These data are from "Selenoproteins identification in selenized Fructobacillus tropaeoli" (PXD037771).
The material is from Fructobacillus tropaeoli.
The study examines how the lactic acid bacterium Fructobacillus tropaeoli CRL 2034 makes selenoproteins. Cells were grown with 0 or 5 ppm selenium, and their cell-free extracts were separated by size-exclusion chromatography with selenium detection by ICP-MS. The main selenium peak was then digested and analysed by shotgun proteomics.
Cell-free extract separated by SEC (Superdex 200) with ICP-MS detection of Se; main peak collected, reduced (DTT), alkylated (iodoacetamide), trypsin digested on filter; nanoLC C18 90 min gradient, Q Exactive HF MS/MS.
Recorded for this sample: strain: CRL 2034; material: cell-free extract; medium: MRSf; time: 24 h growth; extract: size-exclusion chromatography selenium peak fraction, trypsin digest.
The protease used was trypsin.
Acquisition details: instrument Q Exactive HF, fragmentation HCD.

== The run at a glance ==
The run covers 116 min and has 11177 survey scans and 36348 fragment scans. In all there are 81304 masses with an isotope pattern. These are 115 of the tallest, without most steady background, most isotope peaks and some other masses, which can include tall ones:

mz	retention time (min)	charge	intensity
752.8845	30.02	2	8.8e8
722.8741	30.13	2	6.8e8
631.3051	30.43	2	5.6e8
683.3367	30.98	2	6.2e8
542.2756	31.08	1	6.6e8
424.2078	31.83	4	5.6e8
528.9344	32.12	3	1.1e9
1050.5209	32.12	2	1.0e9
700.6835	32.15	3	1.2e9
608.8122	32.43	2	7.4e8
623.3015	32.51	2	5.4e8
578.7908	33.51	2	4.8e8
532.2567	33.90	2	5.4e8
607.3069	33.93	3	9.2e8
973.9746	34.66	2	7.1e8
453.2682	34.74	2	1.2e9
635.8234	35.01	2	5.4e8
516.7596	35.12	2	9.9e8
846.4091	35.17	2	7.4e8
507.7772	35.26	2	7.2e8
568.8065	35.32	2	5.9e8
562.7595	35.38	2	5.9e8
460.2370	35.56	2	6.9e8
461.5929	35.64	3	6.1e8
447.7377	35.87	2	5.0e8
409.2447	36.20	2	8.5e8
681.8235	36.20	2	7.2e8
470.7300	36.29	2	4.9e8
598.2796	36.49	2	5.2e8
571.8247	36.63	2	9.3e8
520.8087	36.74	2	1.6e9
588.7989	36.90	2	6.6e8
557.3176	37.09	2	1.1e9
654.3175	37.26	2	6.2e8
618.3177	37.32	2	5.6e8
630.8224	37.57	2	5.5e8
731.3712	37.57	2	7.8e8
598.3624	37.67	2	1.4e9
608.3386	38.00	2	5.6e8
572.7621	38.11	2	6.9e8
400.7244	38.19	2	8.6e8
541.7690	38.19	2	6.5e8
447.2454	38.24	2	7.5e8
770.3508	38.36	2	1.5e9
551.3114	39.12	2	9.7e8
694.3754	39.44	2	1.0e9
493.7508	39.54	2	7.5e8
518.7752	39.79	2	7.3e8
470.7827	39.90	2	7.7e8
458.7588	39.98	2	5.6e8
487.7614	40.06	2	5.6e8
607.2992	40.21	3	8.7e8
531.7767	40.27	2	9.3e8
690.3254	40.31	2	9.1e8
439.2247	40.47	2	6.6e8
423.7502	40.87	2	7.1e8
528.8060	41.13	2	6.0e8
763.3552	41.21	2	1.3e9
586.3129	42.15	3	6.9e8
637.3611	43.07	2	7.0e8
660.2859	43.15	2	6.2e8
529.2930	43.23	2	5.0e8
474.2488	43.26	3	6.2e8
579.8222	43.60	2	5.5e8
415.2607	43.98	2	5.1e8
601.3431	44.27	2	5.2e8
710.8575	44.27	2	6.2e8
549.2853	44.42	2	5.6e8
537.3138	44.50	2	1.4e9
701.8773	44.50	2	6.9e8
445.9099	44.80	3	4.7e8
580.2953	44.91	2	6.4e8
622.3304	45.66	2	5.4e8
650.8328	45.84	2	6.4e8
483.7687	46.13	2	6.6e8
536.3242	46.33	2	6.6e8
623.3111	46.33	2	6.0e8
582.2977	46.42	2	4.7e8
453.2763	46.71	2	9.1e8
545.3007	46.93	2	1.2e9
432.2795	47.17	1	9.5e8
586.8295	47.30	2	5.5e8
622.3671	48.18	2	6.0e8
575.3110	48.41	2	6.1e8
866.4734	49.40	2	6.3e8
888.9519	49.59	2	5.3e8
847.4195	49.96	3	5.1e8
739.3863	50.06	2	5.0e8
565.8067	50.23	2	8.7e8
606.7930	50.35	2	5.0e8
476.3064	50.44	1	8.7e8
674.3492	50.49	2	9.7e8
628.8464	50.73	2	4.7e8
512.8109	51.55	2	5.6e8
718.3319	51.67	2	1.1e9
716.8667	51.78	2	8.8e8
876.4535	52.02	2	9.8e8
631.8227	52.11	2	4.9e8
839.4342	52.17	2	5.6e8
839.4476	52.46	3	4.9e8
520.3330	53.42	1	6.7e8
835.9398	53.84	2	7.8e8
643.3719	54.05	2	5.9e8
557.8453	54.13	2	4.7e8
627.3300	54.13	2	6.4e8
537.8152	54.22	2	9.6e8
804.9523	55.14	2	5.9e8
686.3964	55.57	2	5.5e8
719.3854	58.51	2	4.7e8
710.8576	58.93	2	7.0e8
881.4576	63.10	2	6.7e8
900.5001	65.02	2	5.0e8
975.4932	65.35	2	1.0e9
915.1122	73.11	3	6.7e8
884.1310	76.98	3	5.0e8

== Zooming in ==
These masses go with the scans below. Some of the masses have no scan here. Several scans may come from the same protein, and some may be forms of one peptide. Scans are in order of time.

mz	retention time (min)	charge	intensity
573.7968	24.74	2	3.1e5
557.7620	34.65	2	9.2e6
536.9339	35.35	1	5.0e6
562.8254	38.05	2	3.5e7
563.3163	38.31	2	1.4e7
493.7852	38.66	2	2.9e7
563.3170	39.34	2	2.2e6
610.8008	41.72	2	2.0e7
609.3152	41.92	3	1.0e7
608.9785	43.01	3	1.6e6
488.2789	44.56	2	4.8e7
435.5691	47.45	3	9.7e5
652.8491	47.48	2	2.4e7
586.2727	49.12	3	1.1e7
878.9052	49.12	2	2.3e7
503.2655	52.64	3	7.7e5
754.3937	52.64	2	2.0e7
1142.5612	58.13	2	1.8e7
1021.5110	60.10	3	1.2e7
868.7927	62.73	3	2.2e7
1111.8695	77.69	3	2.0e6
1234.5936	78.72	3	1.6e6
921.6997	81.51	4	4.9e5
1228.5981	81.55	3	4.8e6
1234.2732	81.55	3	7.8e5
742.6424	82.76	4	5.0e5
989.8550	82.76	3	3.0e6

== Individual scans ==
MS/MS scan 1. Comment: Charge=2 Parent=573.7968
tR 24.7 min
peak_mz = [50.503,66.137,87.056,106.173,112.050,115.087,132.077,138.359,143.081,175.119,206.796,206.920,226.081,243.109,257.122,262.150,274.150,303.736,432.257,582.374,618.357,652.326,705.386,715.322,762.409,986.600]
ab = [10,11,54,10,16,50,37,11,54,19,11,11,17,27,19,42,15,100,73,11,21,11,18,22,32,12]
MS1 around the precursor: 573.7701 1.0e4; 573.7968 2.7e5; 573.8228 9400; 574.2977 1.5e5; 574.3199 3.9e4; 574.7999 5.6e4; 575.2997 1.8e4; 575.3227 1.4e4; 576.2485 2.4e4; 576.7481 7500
Peak identities: y1 = 175.12, y2 = 262.15, y4 = 432.26, y6 = 618.36, y7 = 705.39, y8 = 762.41, b2 = 143.08, b3 = 257.12, a2 = 115.09, int. NQ = 243.11, Imm-N = 87.06
Candidate: AANQGSSVGISR
Chance of being right: 0.99

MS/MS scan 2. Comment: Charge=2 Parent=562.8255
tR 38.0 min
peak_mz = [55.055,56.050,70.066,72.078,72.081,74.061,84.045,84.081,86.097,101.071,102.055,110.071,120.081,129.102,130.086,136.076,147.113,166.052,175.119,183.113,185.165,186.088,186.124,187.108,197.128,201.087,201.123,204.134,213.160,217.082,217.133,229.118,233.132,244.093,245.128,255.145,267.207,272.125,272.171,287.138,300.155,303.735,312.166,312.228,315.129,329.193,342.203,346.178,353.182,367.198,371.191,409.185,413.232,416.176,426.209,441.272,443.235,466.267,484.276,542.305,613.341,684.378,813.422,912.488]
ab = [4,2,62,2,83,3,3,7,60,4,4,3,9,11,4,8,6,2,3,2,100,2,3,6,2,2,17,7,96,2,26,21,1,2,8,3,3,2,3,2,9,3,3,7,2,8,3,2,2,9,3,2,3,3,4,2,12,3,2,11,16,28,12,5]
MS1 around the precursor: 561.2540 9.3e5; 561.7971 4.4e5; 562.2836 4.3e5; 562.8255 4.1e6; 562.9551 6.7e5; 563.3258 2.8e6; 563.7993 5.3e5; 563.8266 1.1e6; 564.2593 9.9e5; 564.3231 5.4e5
Peak identities: y1 = 175.12, y2 = 272.17, y3 = 329.19, y4 = 443.24, y5 = 542.31, y6 = 613.34, y7 = 684.38, y8 = 813.42, y9 = 912.49, b2 = 213.16, b3 = 312.23, b4 = 441.27, y2-NH3 = 255.15, y3-NH3 = 312.17, y4-NH3 = 426.21, a2 = 185.17, int. EA = 201.09, int. VE-CO = 201.12, int. VE = 229.12, int. EAA = 272.13, int. VEA = 300.16, int. LVE = 342.20, int. VEAA = 371.19, Imm-P = 70.07, Imm-V = 72.08, Imm-E-H2O = 84.05, Imm-L/I = 86.10, Imm-E = 102.06
Candidate: VLVEAAVNGPR
Chance of being right: 0.99

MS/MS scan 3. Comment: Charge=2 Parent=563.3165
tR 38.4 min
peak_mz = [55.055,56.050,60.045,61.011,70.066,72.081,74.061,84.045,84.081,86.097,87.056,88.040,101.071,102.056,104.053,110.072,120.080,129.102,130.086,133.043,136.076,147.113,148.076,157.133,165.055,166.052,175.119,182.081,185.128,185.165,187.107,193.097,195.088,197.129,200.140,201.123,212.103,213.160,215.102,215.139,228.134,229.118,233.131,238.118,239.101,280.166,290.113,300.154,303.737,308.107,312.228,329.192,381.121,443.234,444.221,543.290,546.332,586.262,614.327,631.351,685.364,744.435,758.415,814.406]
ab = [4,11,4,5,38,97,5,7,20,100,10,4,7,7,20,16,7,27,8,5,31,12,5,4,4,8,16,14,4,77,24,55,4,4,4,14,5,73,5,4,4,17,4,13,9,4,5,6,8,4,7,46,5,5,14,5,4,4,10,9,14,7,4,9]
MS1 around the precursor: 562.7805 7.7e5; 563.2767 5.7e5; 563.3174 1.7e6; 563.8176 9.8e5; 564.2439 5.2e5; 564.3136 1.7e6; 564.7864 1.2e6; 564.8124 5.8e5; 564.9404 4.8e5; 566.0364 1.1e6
Compared with scan 2, the neutral mass is about 0.98 Da heavier. Shared peaks include scan 2's b2, b3, y1 and y3. Moved by the same mass: that scan's y4 to 444.22, y5 to 543.29, y6 to 614.33, y7 to 685.36, y8 to 814.41.
Peak identities: y1 = 175.12, y3 = 329.19, y4 = 444.22, y5 = 543.29, y6 = 614.33, y7 = 685.36, y8 = 814.41, b2 = 213.16, b3 = 312.23, a2 = 185.17, int. VN[Deamidated]-CO = 187.11, int. VE-CO = 201.12, int. VN[Deamidated] = 215.10, int. VE = 229.12, int. VEA = 300.15, Imm-P = 70.07, Imm-V = 72.08, Imm-E-H2O = 84.05, Imm-L/I = 86.10, Imm-E = 102.06
Candidate: VLVEAAVN[Deamidated]GPR
Chance of being right: 0.99

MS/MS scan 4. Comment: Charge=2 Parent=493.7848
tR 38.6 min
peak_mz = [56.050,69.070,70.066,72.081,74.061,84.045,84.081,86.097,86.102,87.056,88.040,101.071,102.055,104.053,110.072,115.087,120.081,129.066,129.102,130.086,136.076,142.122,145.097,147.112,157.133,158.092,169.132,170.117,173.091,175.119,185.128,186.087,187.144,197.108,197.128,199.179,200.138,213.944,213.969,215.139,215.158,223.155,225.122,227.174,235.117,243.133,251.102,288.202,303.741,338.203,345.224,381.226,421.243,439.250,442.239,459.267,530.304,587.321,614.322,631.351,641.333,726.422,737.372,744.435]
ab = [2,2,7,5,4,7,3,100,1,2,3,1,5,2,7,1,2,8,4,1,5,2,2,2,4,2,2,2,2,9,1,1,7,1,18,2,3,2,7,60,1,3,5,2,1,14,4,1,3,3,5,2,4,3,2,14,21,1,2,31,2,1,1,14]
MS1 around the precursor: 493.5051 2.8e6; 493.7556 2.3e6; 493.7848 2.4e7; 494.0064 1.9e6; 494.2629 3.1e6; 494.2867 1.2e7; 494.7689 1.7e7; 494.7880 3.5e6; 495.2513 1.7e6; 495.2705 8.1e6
Peak identities: y1 = 175.12, y2 = 288.20, y3 = 345.22, y4 = 459.27, y5 = 530.30, y6 = 631.35, y7 = 744.44, b2 = 243.13, y1-NH3 = 158.09, y4-NH3 = 442.24, y6-NH3 = 614.32, y7-H2O = 726.42, b2-H2O = 225.12, b3-H2O = 338.20, b4-H2O = 439.25, a1 = 102.06, a2 = 215.14, int. TA-CO = 145.10, int. TA = 173.09, int. AN = 186.09, int. IL-CO = 199.18, int. IL = 227.17, Imm-T = 74.06, Imm-E-H2O = 84.05, Imm-L/I = 86.10, Imm-N = 87.06
Candidate: EILTANGIR
Chance of being right: 0.99

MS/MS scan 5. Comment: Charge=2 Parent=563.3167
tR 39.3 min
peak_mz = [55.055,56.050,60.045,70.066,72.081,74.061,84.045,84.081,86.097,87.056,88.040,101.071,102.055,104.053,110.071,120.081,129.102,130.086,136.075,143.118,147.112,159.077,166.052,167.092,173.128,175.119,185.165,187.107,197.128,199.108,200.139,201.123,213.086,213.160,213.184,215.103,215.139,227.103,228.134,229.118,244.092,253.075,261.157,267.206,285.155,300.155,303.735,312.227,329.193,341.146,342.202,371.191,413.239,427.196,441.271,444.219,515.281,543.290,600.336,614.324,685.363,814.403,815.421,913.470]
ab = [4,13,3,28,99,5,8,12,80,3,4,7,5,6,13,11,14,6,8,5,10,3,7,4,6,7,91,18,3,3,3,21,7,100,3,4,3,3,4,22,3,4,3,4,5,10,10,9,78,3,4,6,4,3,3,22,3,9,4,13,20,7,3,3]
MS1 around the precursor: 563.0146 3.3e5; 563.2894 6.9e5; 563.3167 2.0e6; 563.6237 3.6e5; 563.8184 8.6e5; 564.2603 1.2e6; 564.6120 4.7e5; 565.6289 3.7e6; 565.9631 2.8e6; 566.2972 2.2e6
Same precursor as scan 3. The peaks in common include that scan's b3, y1, y3, y4, y5, y6, y7 and y8.
Peak identities: y1 = 175.12, y3 = 329.19, y4 = 444.22, y5 = 543.29, y6 = 614.32, y7 = 685.36, y8 = 814.40, y9 = 913.47, b2 = 213.16, b3 = 312.23, b4 = 441.27, y4-NH3 = 427.20, a2 = 185.17, int. VN[Deamidated]-CO = 187.11, int. VE-CO = 201.12, int. VN[Deamidated] = 215.10, int. VE = 229.12, int. VEA = 300.16, int. LVE = 342.20, int. VEAA = 371.19, int. LVEA = 413.24, Imm-P = 70.07, Imm-V = 72.08, Imm-E-H2O = 84.05, Imm-L/I = 86.10, Imm-E = 102.06
Candidate: VLVEAAVN[Deamidated]GPR
Chance of being right: 0.99

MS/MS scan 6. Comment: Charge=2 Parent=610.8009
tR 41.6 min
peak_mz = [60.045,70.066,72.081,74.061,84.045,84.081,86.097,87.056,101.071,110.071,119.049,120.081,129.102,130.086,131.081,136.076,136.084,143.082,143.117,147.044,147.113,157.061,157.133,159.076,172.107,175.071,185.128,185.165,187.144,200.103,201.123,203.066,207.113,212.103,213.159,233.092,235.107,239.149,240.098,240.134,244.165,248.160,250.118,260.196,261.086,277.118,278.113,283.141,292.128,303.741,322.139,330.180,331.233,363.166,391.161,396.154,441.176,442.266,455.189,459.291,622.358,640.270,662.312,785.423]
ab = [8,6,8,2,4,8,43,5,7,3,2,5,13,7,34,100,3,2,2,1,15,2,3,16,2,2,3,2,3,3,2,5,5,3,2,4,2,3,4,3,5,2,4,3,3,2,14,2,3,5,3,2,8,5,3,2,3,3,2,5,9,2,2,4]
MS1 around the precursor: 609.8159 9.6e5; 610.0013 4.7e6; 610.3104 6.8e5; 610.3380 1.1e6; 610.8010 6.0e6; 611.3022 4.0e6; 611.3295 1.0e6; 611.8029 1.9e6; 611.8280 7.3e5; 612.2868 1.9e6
Peak identities: y1 = 147.11, y2 = 260.20, y3 = 331.23, y4 = 459.29, y5 = 622.36, y6 = 785.42, b2 = 159.08, b3 = 322.14, y1-H2O = 129.10, y1-NH3 = 130.09, y4-NH3 = 442.27, a1 = 60.05, a2 = 131.08, int. AL-CO = 157.13, int. QA-CO = 172.11, int. AL = 185.13, int. QA = 200.10, int. AY-CO = 207.11, int. AY = 235.11, int. YN-CO = 250.12, int. YN = 278.11, int. YQ = 292.13, int. YQA = 363.17, int. YNY = 441.18, int. YYQ = 455.19, Imm-Q-NH3 = 84.05, Imm-K-NH3 = 84.08, Imm-L/I = 86.10, Imm-N = 87.06, Imm-Q = 101.07, Imm-Y = 136.08
Candidate: SAYNYYQALK
Chance of being right: 0.99

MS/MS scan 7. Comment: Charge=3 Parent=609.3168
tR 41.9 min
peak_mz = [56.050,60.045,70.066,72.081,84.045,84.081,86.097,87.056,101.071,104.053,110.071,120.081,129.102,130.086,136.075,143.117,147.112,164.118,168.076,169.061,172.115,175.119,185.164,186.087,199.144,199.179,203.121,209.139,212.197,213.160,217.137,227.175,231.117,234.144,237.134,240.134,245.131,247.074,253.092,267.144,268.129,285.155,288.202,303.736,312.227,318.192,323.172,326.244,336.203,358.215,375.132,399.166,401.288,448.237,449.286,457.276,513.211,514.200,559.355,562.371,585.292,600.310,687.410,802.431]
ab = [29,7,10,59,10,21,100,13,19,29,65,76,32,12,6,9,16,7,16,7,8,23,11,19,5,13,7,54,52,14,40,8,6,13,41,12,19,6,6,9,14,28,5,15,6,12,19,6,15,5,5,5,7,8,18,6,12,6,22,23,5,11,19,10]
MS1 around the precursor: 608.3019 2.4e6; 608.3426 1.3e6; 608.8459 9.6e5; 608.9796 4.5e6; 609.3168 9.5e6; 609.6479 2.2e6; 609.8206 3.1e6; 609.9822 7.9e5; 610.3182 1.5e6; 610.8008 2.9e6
Peak identities: y1 = 147.11, y2 = 234.14, y4 = 448.24, y5 = 585.29, b2 = 237.13, b3 = 336.20, b4 = 449.29, b5 = 562.37, y1-H2O = 129.10, y1-NH3 = 130.09, b3-H2O = 318.19, a2 = 209.14, int. VL-CO = 185.16, int. VV = 199.14, int. LL-CO = 199.18, int. VL = 213.16, int. LL = 227.18, int. HD = 253.09, int. VVL = 312.23, int. VLL = 326.24, Imm-S = 60.05, Imm-V = 72.08, Imm-E-H2O = 84.05, Imm-K-NH3 = 84.08, Imm-L/I = 86.10, Imm-N = 87.06, Imm-H = 110.07, Imm-F = 120.08
Candidate: HVVLLFGGNSSEHDVSK at M+1
Chance of being right: 0.99

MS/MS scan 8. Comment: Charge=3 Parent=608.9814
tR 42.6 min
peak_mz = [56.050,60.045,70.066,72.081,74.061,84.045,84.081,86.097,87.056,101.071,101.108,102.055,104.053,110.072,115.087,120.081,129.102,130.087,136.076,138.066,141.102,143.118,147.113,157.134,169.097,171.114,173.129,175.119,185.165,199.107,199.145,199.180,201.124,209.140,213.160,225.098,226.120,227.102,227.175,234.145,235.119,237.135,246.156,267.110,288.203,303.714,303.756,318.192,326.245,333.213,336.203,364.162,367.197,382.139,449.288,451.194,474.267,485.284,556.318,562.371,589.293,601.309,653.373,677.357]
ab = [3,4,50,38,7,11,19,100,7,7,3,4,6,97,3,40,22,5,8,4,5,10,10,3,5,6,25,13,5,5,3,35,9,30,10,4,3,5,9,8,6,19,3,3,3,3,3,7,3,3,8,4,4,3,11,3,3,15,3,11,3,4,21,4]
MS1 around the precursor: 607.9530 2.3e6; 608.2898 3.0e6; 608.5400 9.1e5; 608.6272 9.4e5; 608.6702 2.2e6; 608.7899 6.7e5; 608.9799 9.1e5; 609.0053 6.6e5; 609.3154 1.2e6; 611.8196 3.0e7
Peak identities: y1 = 147.11, y1^2 = 74.06, y2 = 234.15, y3 = 333.21, b2 = 237.14, b3 = 336.20, b4 = 449.29, b5 = 562.37, y1-H2O = 129.10, y1-NH3 = 130.09, b3-H2O = 318.19, a2 = 209.14, int. VL-CO = 185.17, int. VV = 199.15, int. LL-CO = 199.18, int. VL = 213.16, int. LL = 227.18, int. EH = 267.11, int. VLL = 326.25, Imm-S = 60.05, Imm-V = 72.08, Imm-E-H2O = 84.05, Imm-K-NH3 = 84.08, Imm-L/I = 86.10, Imm-N = 87.06, Imm-K = 101.11, Imm-E = 102.06, Imm-H = 110.07, Imm-F = 120.08
Candidate: HVVLLFGGNSSEHDVSK
Chance of being right: 0.90

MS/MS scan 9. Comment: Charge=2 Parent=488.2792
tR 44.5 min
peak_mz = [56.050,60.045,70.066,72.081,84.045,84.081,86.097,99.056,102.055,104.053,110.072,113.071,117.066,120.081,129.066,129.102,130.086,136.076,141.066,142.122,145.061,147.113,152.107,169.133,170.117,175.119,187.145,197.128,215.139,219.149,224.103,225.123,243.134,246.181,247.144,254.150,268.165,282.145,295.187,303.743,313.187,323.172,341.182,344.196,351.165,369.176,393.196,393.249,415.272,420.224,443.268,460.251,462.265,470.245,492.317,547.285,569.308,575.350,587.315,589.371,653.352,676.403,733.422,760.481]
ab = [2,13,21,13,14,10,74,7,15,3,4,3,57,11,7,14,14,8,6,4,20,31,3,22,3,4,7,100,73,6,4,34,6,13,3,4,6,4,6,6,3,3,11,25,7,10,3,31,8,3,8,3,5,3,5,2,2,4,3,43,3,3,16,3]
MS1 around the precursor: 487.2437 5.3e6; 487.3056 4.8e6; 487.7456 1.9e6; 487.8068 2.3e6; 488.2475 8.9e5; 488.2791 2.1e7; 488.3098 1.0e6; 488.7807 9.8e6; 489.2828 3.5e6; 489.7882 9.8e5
Peak identities: y1 = 147.11, y2 = 246.18, y3 = 393.25, y4 = 492.32, y5 = 589.37, y5^2 = 295.19, y6 = 676.40, y7 = 733.42, b2 = 243.13, y1-H2O = 129.10, y1-NH3 = 130.09, b2-H2O = 225.12, b3-H2O = 282.15, b4-H2O = 369.18, a1 = 102.06, a2 = 215.14, int. GS-CO = 117.07, int. GS = 145.06, int. PV-CO = 169.13, int. PV = 197.13, int. VF-CO = 219.15, int. VF = 247.14, int. GSPV = 341.18, int. PVF = 344.20, int. PVFV = 443.27, Imm-S = 60.05, Imm-P = 70.07, Imm-V = 72.08, Imm-E-H2O = 84.05, Imm-K-NH3 = 84.08, Imm-L/I = 86.10, Imm-F = 120.08
Candidate: ELGSPVFVK
Chance of being right: 0.99

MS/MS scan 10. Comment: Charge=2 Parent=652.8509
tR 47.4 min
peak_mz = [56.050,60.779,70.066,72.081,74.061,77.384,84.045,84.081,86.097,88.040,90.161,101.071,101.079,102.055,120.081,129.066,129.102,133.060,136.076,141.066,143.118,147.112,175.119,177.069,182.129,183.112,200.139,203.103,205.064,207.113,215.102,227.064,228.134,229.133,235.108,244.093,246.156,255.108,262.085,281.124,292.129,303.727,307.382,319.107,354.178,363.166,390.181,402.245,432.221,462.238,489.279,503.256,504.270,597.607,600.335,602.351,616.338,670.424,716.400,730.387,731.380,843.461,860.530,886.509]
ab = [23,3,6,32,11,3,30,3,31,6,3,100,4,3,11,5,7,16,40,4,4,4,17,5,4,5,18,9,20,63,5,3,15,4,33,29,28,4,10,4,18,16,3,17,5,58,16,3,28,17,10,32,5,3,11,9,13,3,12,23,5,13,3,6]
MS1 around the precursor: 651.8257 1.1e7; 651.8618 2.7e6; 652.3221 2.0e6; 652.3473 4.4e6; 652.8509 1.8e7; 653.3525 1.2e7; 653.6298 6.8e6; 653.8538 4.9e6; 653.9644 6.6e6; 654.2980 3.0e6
Peak identities: y1 = 175.12, y2 = 246.16, y4 = 432.22, y5 = 503.26, y6 = 616.34, y7 = 730.39, y8 = 843.46, b2 = 235.11, b3 = 363.17, b4 = 462.24, y2-NH3 = 229.13, a2 = 207.11, int. AG = 129.07, int. QV-CO = 200.14, int. QV = 228.13, int. YQ = 292.13, Imm-V = 72.08, Imm-E-H2O = 84.05, Imm-L/I = 86.10, Imm-Q = 101.07, Imm-E = 102.06, Imm-Y = 136.08
Candidate: AYQVLNLAGEAR
Chance of being right: 0.99

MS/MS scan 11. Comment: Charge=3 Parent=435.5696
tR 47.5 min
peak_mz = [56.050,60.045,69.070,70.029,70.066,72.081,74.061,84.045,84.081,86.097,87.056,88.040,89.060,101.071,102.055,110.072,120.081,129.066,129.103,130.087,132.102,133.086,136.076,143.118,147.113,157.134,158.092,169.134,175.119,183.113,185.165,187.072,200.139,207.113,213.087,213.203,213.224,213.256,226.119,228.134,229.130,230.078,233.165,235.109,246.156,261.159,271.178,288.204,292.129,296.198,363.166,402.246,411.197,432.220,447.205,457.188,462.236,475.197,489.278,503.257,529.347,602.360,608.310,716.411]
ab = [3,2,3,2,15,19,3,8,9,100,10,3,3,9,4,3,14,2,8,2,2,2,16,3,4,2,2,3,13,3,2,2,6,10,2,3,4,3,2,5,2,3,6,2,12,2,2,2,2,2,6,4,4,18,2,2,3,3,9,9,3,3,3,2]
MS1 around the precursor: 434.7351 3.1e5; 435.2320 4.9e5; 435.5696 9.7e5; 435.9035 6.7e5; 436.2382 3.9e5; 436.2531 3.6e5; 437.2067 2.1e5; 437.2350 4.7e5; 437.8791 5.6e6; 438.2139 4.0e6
The same neutral mass as scan 10, in a different charge state and at about the same time. Shared peaks include that scan's b2, b3, b4, y1, y2, y4 and y5.
Peak identities: y1 = 175.12, y2 = 246.16, y4 = 432.22, y5 = 503.26, b2 = 235.11, b3 = 363.17, b4 = 462.24, y1-NH3 = 158.09, y2-NH3 = 229.13, a2 = 207.11, int. AG = 129.07, int. GE = 187.07, int. QV-CO = 200.14, int. QV = 228.13, int. YQ = 292.13, Imm-V = 72.08, Imm-E-H2O = 84.05, Imm-L/I = 86.10, Imm-N = 87.06, Imm-Q = 101.07, Imm-E = 102.06, Imm-Y = 136.08
Candidate: AYQVLNLAGEAR
Chance of being right: 0.99

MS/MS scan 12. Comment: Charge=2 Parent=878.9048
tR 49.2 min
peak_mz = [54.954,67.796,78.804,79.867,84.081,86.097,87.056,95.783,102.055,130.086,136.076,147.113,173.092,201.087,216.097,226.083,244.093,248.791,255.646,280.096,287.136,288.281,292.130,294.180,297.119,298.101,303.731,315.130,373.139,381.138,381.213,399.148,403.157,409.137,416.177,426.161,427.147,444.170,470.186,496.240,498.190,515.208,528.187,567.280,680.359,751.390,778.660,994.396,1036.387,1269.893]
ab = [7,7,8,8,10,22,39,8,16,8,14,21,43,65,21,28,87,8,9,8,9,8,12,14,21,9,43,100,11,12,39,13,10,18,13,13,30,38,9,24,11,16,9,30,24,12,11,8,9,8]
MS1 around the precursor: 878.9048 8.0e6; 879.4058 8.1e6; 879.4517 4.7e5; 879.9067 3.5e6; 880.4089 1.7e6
Peak identities: y1 = 147.11, y2 = 294.18, y3 = 381.21, y4 = 496.24, y5 = 567.28, y6 = 680.36, y7 = 751.39, b2 = 201.09, b3 = 315.13, b4 = 444.17, b5 = 515.21, y1-NH3 = 130.09, b3-H2O = 297.12, b3-NH3 = 298.10, b4-H2O = 426.16, b4-NH3 = 427.15, a2 = 173.09, a3 = 287.14, a4 = 416.18, int. EN-CO = 216.10, int. EN-H2O = 226.08, int. EN = 244.09, int. YQ = 292.13, Imm-K-NH3 = 84.08, Imm-L/I = 86.10, Imm-N = 87.06, Imm-E = 102.06, Imm-Y = 136.08
Candidate: AENEAEYQAALADSFK
Chance of being right: 0.99

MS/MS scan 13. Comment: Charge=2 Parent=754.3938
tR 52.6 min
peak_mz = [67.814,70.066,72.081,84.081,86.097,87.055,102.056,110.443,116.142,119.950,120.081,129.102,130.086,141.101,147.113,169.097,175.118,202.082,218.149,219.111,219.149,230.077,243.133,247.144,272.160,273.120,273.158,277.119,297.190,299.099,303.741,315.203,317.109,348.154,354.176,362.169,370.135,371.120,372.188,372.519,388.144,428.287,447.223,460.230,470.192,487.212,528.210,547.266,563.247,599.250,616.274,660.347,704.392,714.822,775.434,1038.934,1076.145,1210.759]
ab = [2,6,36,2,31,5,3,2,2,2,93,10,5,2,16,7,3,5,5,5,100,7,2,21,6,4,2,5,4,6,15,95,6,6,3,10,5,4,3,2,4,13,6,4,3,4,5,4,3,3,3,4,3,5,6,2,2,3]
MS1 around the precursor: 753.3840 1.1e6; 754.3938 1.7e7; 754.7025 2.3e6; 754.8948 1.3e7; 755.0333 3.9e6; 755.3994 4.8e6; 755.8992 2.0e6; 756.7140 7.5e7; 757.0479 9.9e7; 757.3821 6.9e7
Peak identities: y1 = 147.11, y2 = 218.15, y3 = 315.20, y4 = 428.29, y6 = 704.39, y7 = 775.43, b2 = 247.14, b3 = 362.17, b5 = 563.25, y1-H2O = 129.10, y1-NH3 = 130.09, y3-H2O = 297.19, b6-H2O = 616.27, a2 = 219.15, int. PA-CO = 141.10, int. PA = 169.10, int. NS = 202.08, int. AF = 219.11, int. DN = 230.08, int. EI = 243.13, int. NSA = 273.12, int. FE = 277.12, int. DNS-H2O = 299.10, int. DNS = 317.11, int. AFE = 348.15, int. NSAV = 372.19, int. DNSA = 388.14, int. VAFE = 447.22, Imm-P = 70.07, Imm-V = 72.08, Imm-K-NH3 = 84.08, Imm-L/I = 86.10, Imm-N = 87.06, Imm-E = 102.06, Imm-F = 120.08
Candidate: FVDNSAVAFEIPAK
Chance of being right: 0.99

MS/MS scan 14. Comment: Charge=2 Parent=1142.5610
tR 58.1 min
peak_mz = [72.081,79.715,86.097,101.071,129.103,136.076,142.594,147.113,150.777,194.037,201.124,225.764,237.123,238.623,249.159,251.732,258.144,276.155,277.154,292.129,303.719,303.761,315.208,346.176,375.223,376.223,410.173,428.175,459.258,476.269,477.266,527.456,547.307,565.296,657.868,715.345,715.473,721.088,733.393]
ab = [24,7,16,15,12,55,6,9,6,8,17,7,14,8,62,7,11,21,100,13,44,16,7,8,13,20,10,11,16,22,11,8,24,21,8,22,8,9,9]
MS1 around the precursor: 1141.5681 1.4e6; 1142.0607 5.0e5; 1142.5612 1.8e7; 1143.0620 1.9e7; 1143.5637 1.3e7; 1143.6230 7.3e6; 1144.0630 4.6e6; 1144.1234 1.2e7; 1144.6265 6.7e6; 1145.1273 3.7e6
Peak identities: y1 = 147.11, y2 = 276.16, y3 = 375.22, y4 = 476.27, y5 = 547.31, y6 = 733.39, b2 = 277.15, b3 = 376.22, b4 = 477.27, y1-H2O = 129.10, y2-H2O = 258.14, b4-H2O = 459.26, a2 = 249.16, int. VT = 201.12, int. YQ = 292.13, Imm-V = 72.08, Imm-L/I = 86.10, Imm-Q = 101.07, Imm-Y = 136.08
Candidate: YLVTYQNDDQPLTWATVEK
Chance of being right: 0.99

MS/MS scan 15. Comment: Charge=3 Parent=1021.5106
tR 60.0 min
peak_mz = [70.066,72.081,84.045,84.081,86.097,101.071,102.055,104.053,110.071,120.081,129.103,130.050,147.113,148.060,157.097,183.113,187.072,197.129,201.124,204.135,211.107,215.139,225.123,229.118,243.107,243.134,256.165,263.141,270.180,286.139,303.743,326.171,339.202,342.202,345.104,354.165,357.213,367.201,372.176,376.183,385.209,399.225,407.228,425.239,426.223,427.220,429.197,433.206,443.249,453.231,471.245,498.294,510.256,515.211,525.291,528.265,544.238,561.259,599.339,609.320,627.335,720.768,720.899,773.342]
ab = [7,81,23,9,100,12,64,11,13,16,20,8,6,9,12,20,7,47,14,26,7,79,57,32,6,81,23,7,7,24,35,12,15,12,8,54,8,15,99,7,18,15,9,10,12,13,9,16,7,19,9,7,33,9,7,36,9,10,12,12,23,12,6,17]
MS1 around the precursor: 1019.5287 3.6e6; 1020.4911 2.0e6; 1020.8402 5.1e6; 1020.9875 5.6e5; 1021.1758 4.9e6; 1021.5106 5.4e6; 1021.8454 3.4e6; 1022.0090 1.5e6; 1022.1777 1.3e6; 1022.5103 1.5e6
Peak identities: y1 = 147.11, y2 = 204.14, y4 = 376.18, y5 = 433.21, y6 = 561.26, y8 = 773.34, b2 = 243.13, b3 = 372.18, b4 = 471.25, b5 = 528.27, b6 = 627.34, y1-H2O = 129.10, y6-NH3 = 544.24, b2-H2O = 225.12, b3-H2O = 354.17, b4-H2O = 453.23, b5-H2O = 510.26, b6-H2O = 609.32, a1 = 102.06, a2 = 215.14, a4 = 443.25, a6 = 599.34, int. VG = 157.10, int. VP = 197.13, int. EV-CO = 201.12, int. EV-H2O = 211.11, int. EV = 229.12, int. QGG = 243.11, int. VGV = 256.17, int. GVI = 270.18, int. EVG = 286.14, int. LEV = 342.20, int. NDD = 345.10, int. EVGV = 385.21, int. LEVG = 399.23, Imm-P = 70.07, Imm-V = 72.08, Imm-E-H2O = 84.05, Imm-K-NH3 = 84.08, Imm-L/I = 86.10, Imm-Q = 101.07, Imm-H = 110.07
Candidate: ELEVGVIGNDDILVSEIGAHQVPDQGGDGK at M+2
Chance of being right: 0.90

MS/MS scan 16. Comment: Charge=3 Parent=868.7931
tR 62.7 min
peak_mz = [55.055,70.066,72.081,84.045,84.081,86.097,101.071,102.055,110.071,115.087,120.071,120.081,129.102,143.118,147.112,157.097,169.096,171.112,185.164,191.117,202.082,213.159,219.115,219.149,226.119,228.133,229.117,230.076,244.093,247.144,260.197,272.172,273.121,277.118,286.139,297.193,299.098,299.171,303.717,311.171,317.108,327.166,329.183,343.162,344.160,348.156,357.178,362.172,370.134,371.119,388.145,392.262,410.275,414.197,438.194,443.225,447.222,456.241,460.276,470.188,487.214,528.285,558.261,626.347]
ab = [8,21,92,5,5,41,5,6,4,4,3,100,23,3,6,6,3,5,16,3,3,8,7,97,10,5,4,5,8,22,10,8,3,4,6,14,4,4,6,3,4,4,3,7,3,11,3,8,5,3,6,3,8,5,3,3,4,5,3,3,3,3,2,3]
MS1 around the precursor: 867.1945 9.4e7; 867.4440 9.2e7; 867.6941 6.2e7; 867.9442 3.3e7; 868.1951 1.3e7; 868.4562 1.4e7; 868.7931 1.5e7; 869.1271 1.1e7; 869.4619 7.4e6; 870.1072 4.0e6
Peak identities: none
Candidate: unknown

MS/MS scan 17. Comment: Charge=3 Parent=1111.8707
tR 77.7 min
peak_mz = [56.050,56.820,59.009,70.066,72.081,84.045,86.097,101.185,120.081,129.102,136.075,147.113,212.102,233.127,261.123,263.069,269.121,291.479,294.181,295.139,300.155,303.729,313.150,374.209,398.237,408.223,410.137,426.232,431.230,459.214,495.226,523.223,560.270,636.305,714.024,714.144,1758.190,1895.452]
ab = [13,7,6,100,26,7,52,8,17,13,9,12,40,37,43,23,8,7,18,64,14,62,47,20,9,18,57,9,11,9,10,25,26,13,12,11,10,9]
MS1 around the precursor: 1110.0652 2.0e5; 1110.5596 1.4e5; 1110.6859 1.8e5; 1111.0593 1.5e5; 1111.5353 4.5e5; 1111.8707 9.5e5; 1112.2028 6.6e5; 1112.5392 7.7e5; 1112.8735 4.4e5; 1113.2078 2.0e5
Peak identities: y1 = 147.11, y2 = 294.18, b2 = 263.07, b3 = 410.14, b4 = 523.22, b5 = 636.31, y1-H2O = 129.10, a4 = 495.23, int. PNT-H2O = 295.14, int. LGE = 300.16, int. PNT = 313.15, int. PYL = 374.21, int. PNTL = 426.23, int. PYLG = 431.23, int. PYLGE = 560.27, Imm-P = 70.07, Imm-V = 72.08, Imm-E-H2O = 84.05, Imm-L/I = 86.10, Imm-F = 120.08, Imm-Y = 136.08
Candidate: M[Oxidation]DFLIDENNVPYLGEPNTLPGFTNMSLFK at M+1
Chance of being right: 0.55

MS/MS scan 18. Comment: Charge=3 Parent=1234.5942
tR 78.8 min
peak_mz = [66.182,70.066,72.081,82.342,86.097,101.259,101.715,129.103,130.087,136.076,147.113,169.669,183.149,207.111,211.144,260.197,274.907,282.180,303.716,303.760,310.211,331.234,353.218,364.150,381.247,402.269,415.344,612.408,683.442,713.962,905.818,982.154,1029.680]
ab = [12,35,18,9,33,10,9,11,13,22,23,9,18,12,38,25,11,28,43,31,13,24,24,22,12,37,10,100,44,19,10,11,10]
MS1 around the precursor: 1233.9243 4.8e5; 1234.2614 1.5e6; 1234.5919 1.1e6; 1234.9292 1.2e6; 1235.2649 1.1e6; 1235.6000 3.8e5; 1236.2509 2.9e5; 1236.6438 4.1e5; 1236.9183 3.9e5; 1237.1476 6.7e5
Peak identities: y1 = 147.11, y2 = 260.20, y3 = 331.23, y4 = 402.27, y6 = 612.41, y7 = 683.44, b3 = 364.15, y1-H2O = 129.10, y1-NH3 = 130.09, a2 = 207.11, int. PL-CO = 183.15, int. PL = 211.14, int. APL = 282.18, int. PLV = 310.21, int. APIA = 353.22, int. APLV = 381.25, Imm-P = 70.07, Imm-V = 72.08, Imm-L/I = 86.10, Imm-Y = 136.08
Candidate: SFEIM[Oxidation]NQADEAPLVAEYMDSIDSTETLAPIAALK at M+2
Chance of being right: 0.30
Alternative assignments: SFEIMNQADEAPLVAEYM[Oxidation]DSIDSTETLAPIAALK at M+2 - 0.25
Positional isomers that this scan does not fully resolve.

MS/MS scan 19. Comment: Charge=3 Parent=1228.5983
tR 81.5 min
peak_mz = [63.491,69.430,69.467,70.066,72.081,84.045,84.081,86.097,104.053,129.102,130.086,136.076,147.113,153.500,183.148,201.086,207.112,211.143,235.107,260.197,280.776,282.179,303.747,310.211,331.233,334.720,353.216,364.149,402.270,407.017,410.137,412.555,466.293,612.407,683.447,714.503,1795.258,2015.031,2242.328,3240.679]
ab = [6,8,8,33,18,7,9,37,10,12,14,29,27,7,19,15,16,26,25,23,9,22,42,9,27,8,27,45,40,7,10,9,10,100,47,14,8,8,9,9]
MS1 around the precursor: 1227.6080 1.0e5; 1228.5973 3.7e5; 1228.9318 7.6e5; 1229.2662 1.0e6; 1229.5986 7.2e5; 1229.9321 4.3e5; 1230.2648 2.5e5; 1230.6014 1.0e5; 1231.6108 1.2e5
Peak identities: y1 = 147.11, y2 = 260.20, y3 = 331.23, y4 = 402.27, y6 = 612.41, y7 = 683.45, b2 = 235.11, b3 = 364.15, y1-H2O = 129.10, y1-NH3 = 130.09, a2 = 207.11, int. PL-CO = 183.15, int. EA = 201.09, int. PL = 211.14, int. APL = 282.18, int. PLV = 310.21, int. APIA = 353.22, int. YMD = 410.14, Imm-P = 70.07, Imm-V = 72.08, Imm-E-H2O = 84.05, Imm-K-NH3 = 84.08, Imm-L/I = 86.10, Imm-M = 104.05, Imm-Y = 136.08
Candidate: SFEIMNQADEAPLVAEYMDSIDSTETLAPIAALK
Chance of being right: 0.60

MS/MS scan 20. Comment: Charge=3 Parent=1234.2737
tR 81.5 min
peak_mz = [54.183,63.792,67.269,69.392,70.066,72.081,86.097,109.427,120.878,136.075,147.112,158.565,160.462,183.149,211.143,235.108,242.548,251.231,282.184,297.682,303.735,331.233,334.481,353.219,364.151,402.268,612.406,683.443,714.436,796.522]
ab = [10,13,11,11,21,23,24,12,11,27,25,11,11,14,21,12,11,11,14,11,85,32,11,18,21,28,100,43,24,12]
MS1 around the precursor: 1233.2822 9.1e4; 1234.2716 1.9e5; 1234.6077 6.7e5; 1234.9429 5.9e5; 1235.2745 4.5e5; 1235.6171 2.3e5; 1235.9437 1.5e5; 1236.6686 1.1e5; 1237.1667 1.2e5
Peak identities: y1 = 147.11, y3 = 331.23, y4 = 402.27, y6 = 612.41, y7 = 683.44, y8 = 796.52, b2 = 235.11, b3 = 364.15, int. PL-CO = 183.15, int. PL = 211.14, int. APIA = 353.22, Imm-P = 70.07, Imm-V = 72.08, Imm-L/I = 86.10, Imm-Y = 136.08
Candidate: SFEIM[Oxidation]NQADEAPLVAEYMDSIDSTETLAPIAALK at M+1
Chance of being right: 0.30
Alternative assignments: SFEIMNQADEAPLVAEYM[Oxidation]DSIDSTETLAPIAALK at M+1 - 0.25
Positional isomers that this scan does not fully resolve.

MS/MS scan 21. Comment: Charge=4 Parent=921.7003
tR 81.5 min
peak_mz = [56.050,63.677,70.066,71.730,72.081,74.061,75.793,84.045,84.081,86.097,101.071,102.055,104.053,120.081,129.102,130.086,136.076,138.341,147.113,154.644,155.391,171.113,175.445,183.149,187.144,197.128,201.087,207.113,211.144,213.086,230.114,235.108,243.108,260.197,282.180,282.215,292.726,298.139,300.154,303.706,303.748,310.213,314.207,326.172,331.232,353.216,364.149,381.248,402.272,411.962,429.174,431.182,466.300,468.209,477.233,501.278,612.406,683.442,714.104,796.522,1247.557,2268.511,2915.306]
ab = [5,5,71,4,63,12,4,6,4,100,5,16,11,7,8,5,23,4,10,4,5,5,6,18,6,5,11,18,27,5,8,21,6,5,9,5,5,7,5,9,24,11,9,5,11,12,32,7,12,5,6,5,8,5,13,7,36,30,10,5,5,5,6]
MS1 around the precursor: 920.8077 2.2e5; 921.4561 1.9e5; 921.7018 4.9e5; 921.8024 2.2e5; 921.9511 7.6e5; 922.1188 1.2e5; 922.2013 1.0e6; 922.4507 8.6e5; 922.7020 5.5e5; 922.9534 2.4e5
Peak identities: y1 = 147.11, y1^2 = 74.06, y2 = 260.20, y3 = 331.23, y4 = 402.27, y6 = 612.41, y7 = 683.44, y8 = 796.52, b2 = 235.11, b3 = 364.15, b4 = 477.23, y1-H2O = 129.10, y1-NH3 = 130.09, y3-NH3 = 314.21, a2 = 207.11, int. VA = 171.11, int. PL-CO = 183.15, int. EA = 201.09, int. PL = 211.14, int. NQ = 243.11, int. APL = 282.18, int. EAP = 298.14, int. VAE = 300.15, int. PLV = 310.21, int. APIA = 353.22, int. APLV = 381.25, int. NQAD = 429.17, int. PIAAL = 466.30, Imm-P = 70.07, Imm-V = 72.08, Imm-E-H2O = 84.05, Imm-K-NH3 = 84.08, Imm-L/I = 86.10, Imm-Q = 101.07, Imm-E = 102.06, Imm-M = 104.05, Imm-F = 120.08, Imm-Y = 136.08
Candidate: SFEIMNQADEAPLVAEYMDSIDSTETLAPIAALK
Chance of being right: 0.90

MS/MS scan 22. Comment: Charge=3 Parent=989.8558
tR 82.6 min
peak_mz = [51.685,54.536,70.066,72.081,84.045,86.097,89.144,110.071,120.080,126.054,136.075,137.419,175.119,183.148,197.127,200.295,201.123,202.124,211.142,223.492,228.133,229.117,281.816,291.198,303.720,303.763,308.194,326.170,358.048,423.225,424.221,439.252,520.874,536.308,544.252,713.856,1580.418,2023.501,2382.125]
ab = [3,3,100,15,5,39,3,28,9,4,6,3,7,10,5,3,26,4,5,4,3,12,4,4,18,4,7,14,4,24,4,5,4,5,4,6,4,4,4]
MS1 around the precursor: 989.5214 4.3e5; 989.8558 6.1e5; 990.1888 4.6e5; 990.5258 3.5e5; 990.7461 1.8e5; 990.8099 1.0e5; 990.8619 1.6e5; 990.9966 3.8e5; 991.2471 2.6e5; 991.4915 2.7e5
Peak identities: none
Candidate: no reliable match

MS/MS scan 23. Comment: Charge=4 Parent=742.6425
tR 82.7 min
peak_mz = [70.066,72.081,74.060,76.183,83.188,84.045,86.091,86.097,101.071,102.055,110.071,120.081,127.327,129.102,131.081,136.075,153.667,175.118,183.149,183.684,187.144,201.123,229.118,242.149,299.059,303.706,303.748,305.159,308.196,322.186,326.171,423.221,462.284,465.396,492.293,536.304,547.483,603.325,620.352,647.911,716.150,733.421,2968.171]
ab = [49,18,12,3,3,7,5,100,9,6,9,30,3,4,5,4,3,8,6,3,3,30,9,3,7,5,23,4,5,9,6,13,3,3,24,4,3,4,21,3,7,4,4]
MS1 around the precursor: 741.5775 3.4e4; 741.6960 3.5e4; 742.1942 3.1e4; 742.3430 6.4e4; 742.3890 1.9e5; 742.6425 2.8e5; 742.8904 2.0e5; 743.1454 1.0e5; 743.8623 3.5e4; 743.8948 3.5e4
Peak identities: y1 = 175.12, y2 = 322.19, y4 = 492.29, y5 = 620.35, y6 = 733.42, b2 = 229.12, b3 = 326.17, b4 = 423.22, b5 = 536.30, y2-NH3 = 305.16, y5-NH3 = 603.33, a2 = 201.12, int. LQ = 242.15, int. LPP = 308.20, Imm-P = 70.07, Imm-V = 72.08, Imm-T = 74.06, Imm-E-H2O = 84.05, Imm-L/I = 86.10, Imm-Q = 101.07, Imm-E = 102.06, Imm-H = 110.07, Imm-F = 120.08
Candidate: DLPPIDIFFPVVHGNLGEDGTLQGLFR at M+1
Chance of being right: 0.90

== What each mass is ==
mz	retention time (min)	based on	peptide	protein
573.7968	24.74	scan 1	AANQGSSVGISR	ddl
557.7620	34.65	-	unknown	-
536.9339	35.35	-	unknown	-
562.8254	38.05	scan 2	VLVEAAVNGPR	ddl
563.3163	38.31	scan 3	VLVEAAVN[Deamidated]GPR	ddl
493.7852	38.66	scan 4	EILTANGIR	ddl
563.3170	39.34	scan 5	VLVEAAVN[Deamidated]GPR	ddl
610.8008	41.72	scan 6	SAYNYYQALK	ddl
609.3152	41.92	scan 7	HVVLLFGGNSSEHDVSK at M+1	ddl
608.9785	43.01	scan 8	HVVLLFGGNSSEHDVSK	ddl
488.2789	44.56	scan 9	ELGSPVFVK	ddl
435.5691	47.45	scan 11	AYQVLNLAGEAR	ddl
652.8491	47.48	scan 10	AYQVLNLAGEAR	ddl
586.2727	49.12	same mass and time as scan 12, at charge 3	AENEAEYQAALADSFK	ddl
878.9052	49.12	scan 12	AENEAEYQAALADSFK	ddl
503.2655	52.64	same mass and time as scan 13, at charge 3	FVDNSAVAFEIPAK	ddl
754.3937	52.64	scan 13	FVDNSAVAFEIPAK	ddl
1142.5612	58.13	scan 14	YLVTYQNDDQPLTWATVEK	ddl
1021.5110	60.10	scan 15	ELEVGVIGNDDILVSEIGAHQVPDQGGDGK at M+2	ddl
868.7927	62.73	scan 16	unknown	-
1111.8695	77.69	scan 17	M[Oxidation]DFLIDENNVPYLGEPNTLPGFTNMSLFK at M+1 (uncertain)	ddl, if the peptide is right
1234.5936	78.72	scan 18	SFEIM[Oxidation]NQADEAPLVAEYMDSIDSTETLAPIAALK at M+2 (only a guess)	ddl, if the peptide is right
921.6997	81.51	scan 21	SFEIMNQADEAPLVAEYMDSIDSTETLAPIAALK	ddl
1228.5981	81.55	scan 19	SFEIMNQADEAPLVAEYMDSIDSTETLAPIAALK (uncertain)	ddl, if the peptide is right
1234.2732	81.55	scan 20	SFEIM[Oxidation]NQADEAPLVAEYMDSIDSTETLAPIAALK at M+1 (only a guess)	ddl, if the peptide is right
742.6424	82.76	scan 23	DLPPIDIFFPVVHGNLGEDGTLQGLFR at M+1	ddl
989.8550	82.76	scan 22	unknown	-

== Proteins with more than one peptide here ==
- Scans 1, 2, 3, 4, 5, 6, 7, 8, 9, 10, 11, 12, 13, 14, 15, 21 and 23: 13 peptides of D-alanine--D-alanine ligase (ddl, A0ABM9MTG1). These scans cover residues 5-21, 23-32, 56-116, 141-149, 153-208, 213-253, 262-275 and 291-302 of its 380 residues. Scans 17, 18, 19 and 20 may belong here too.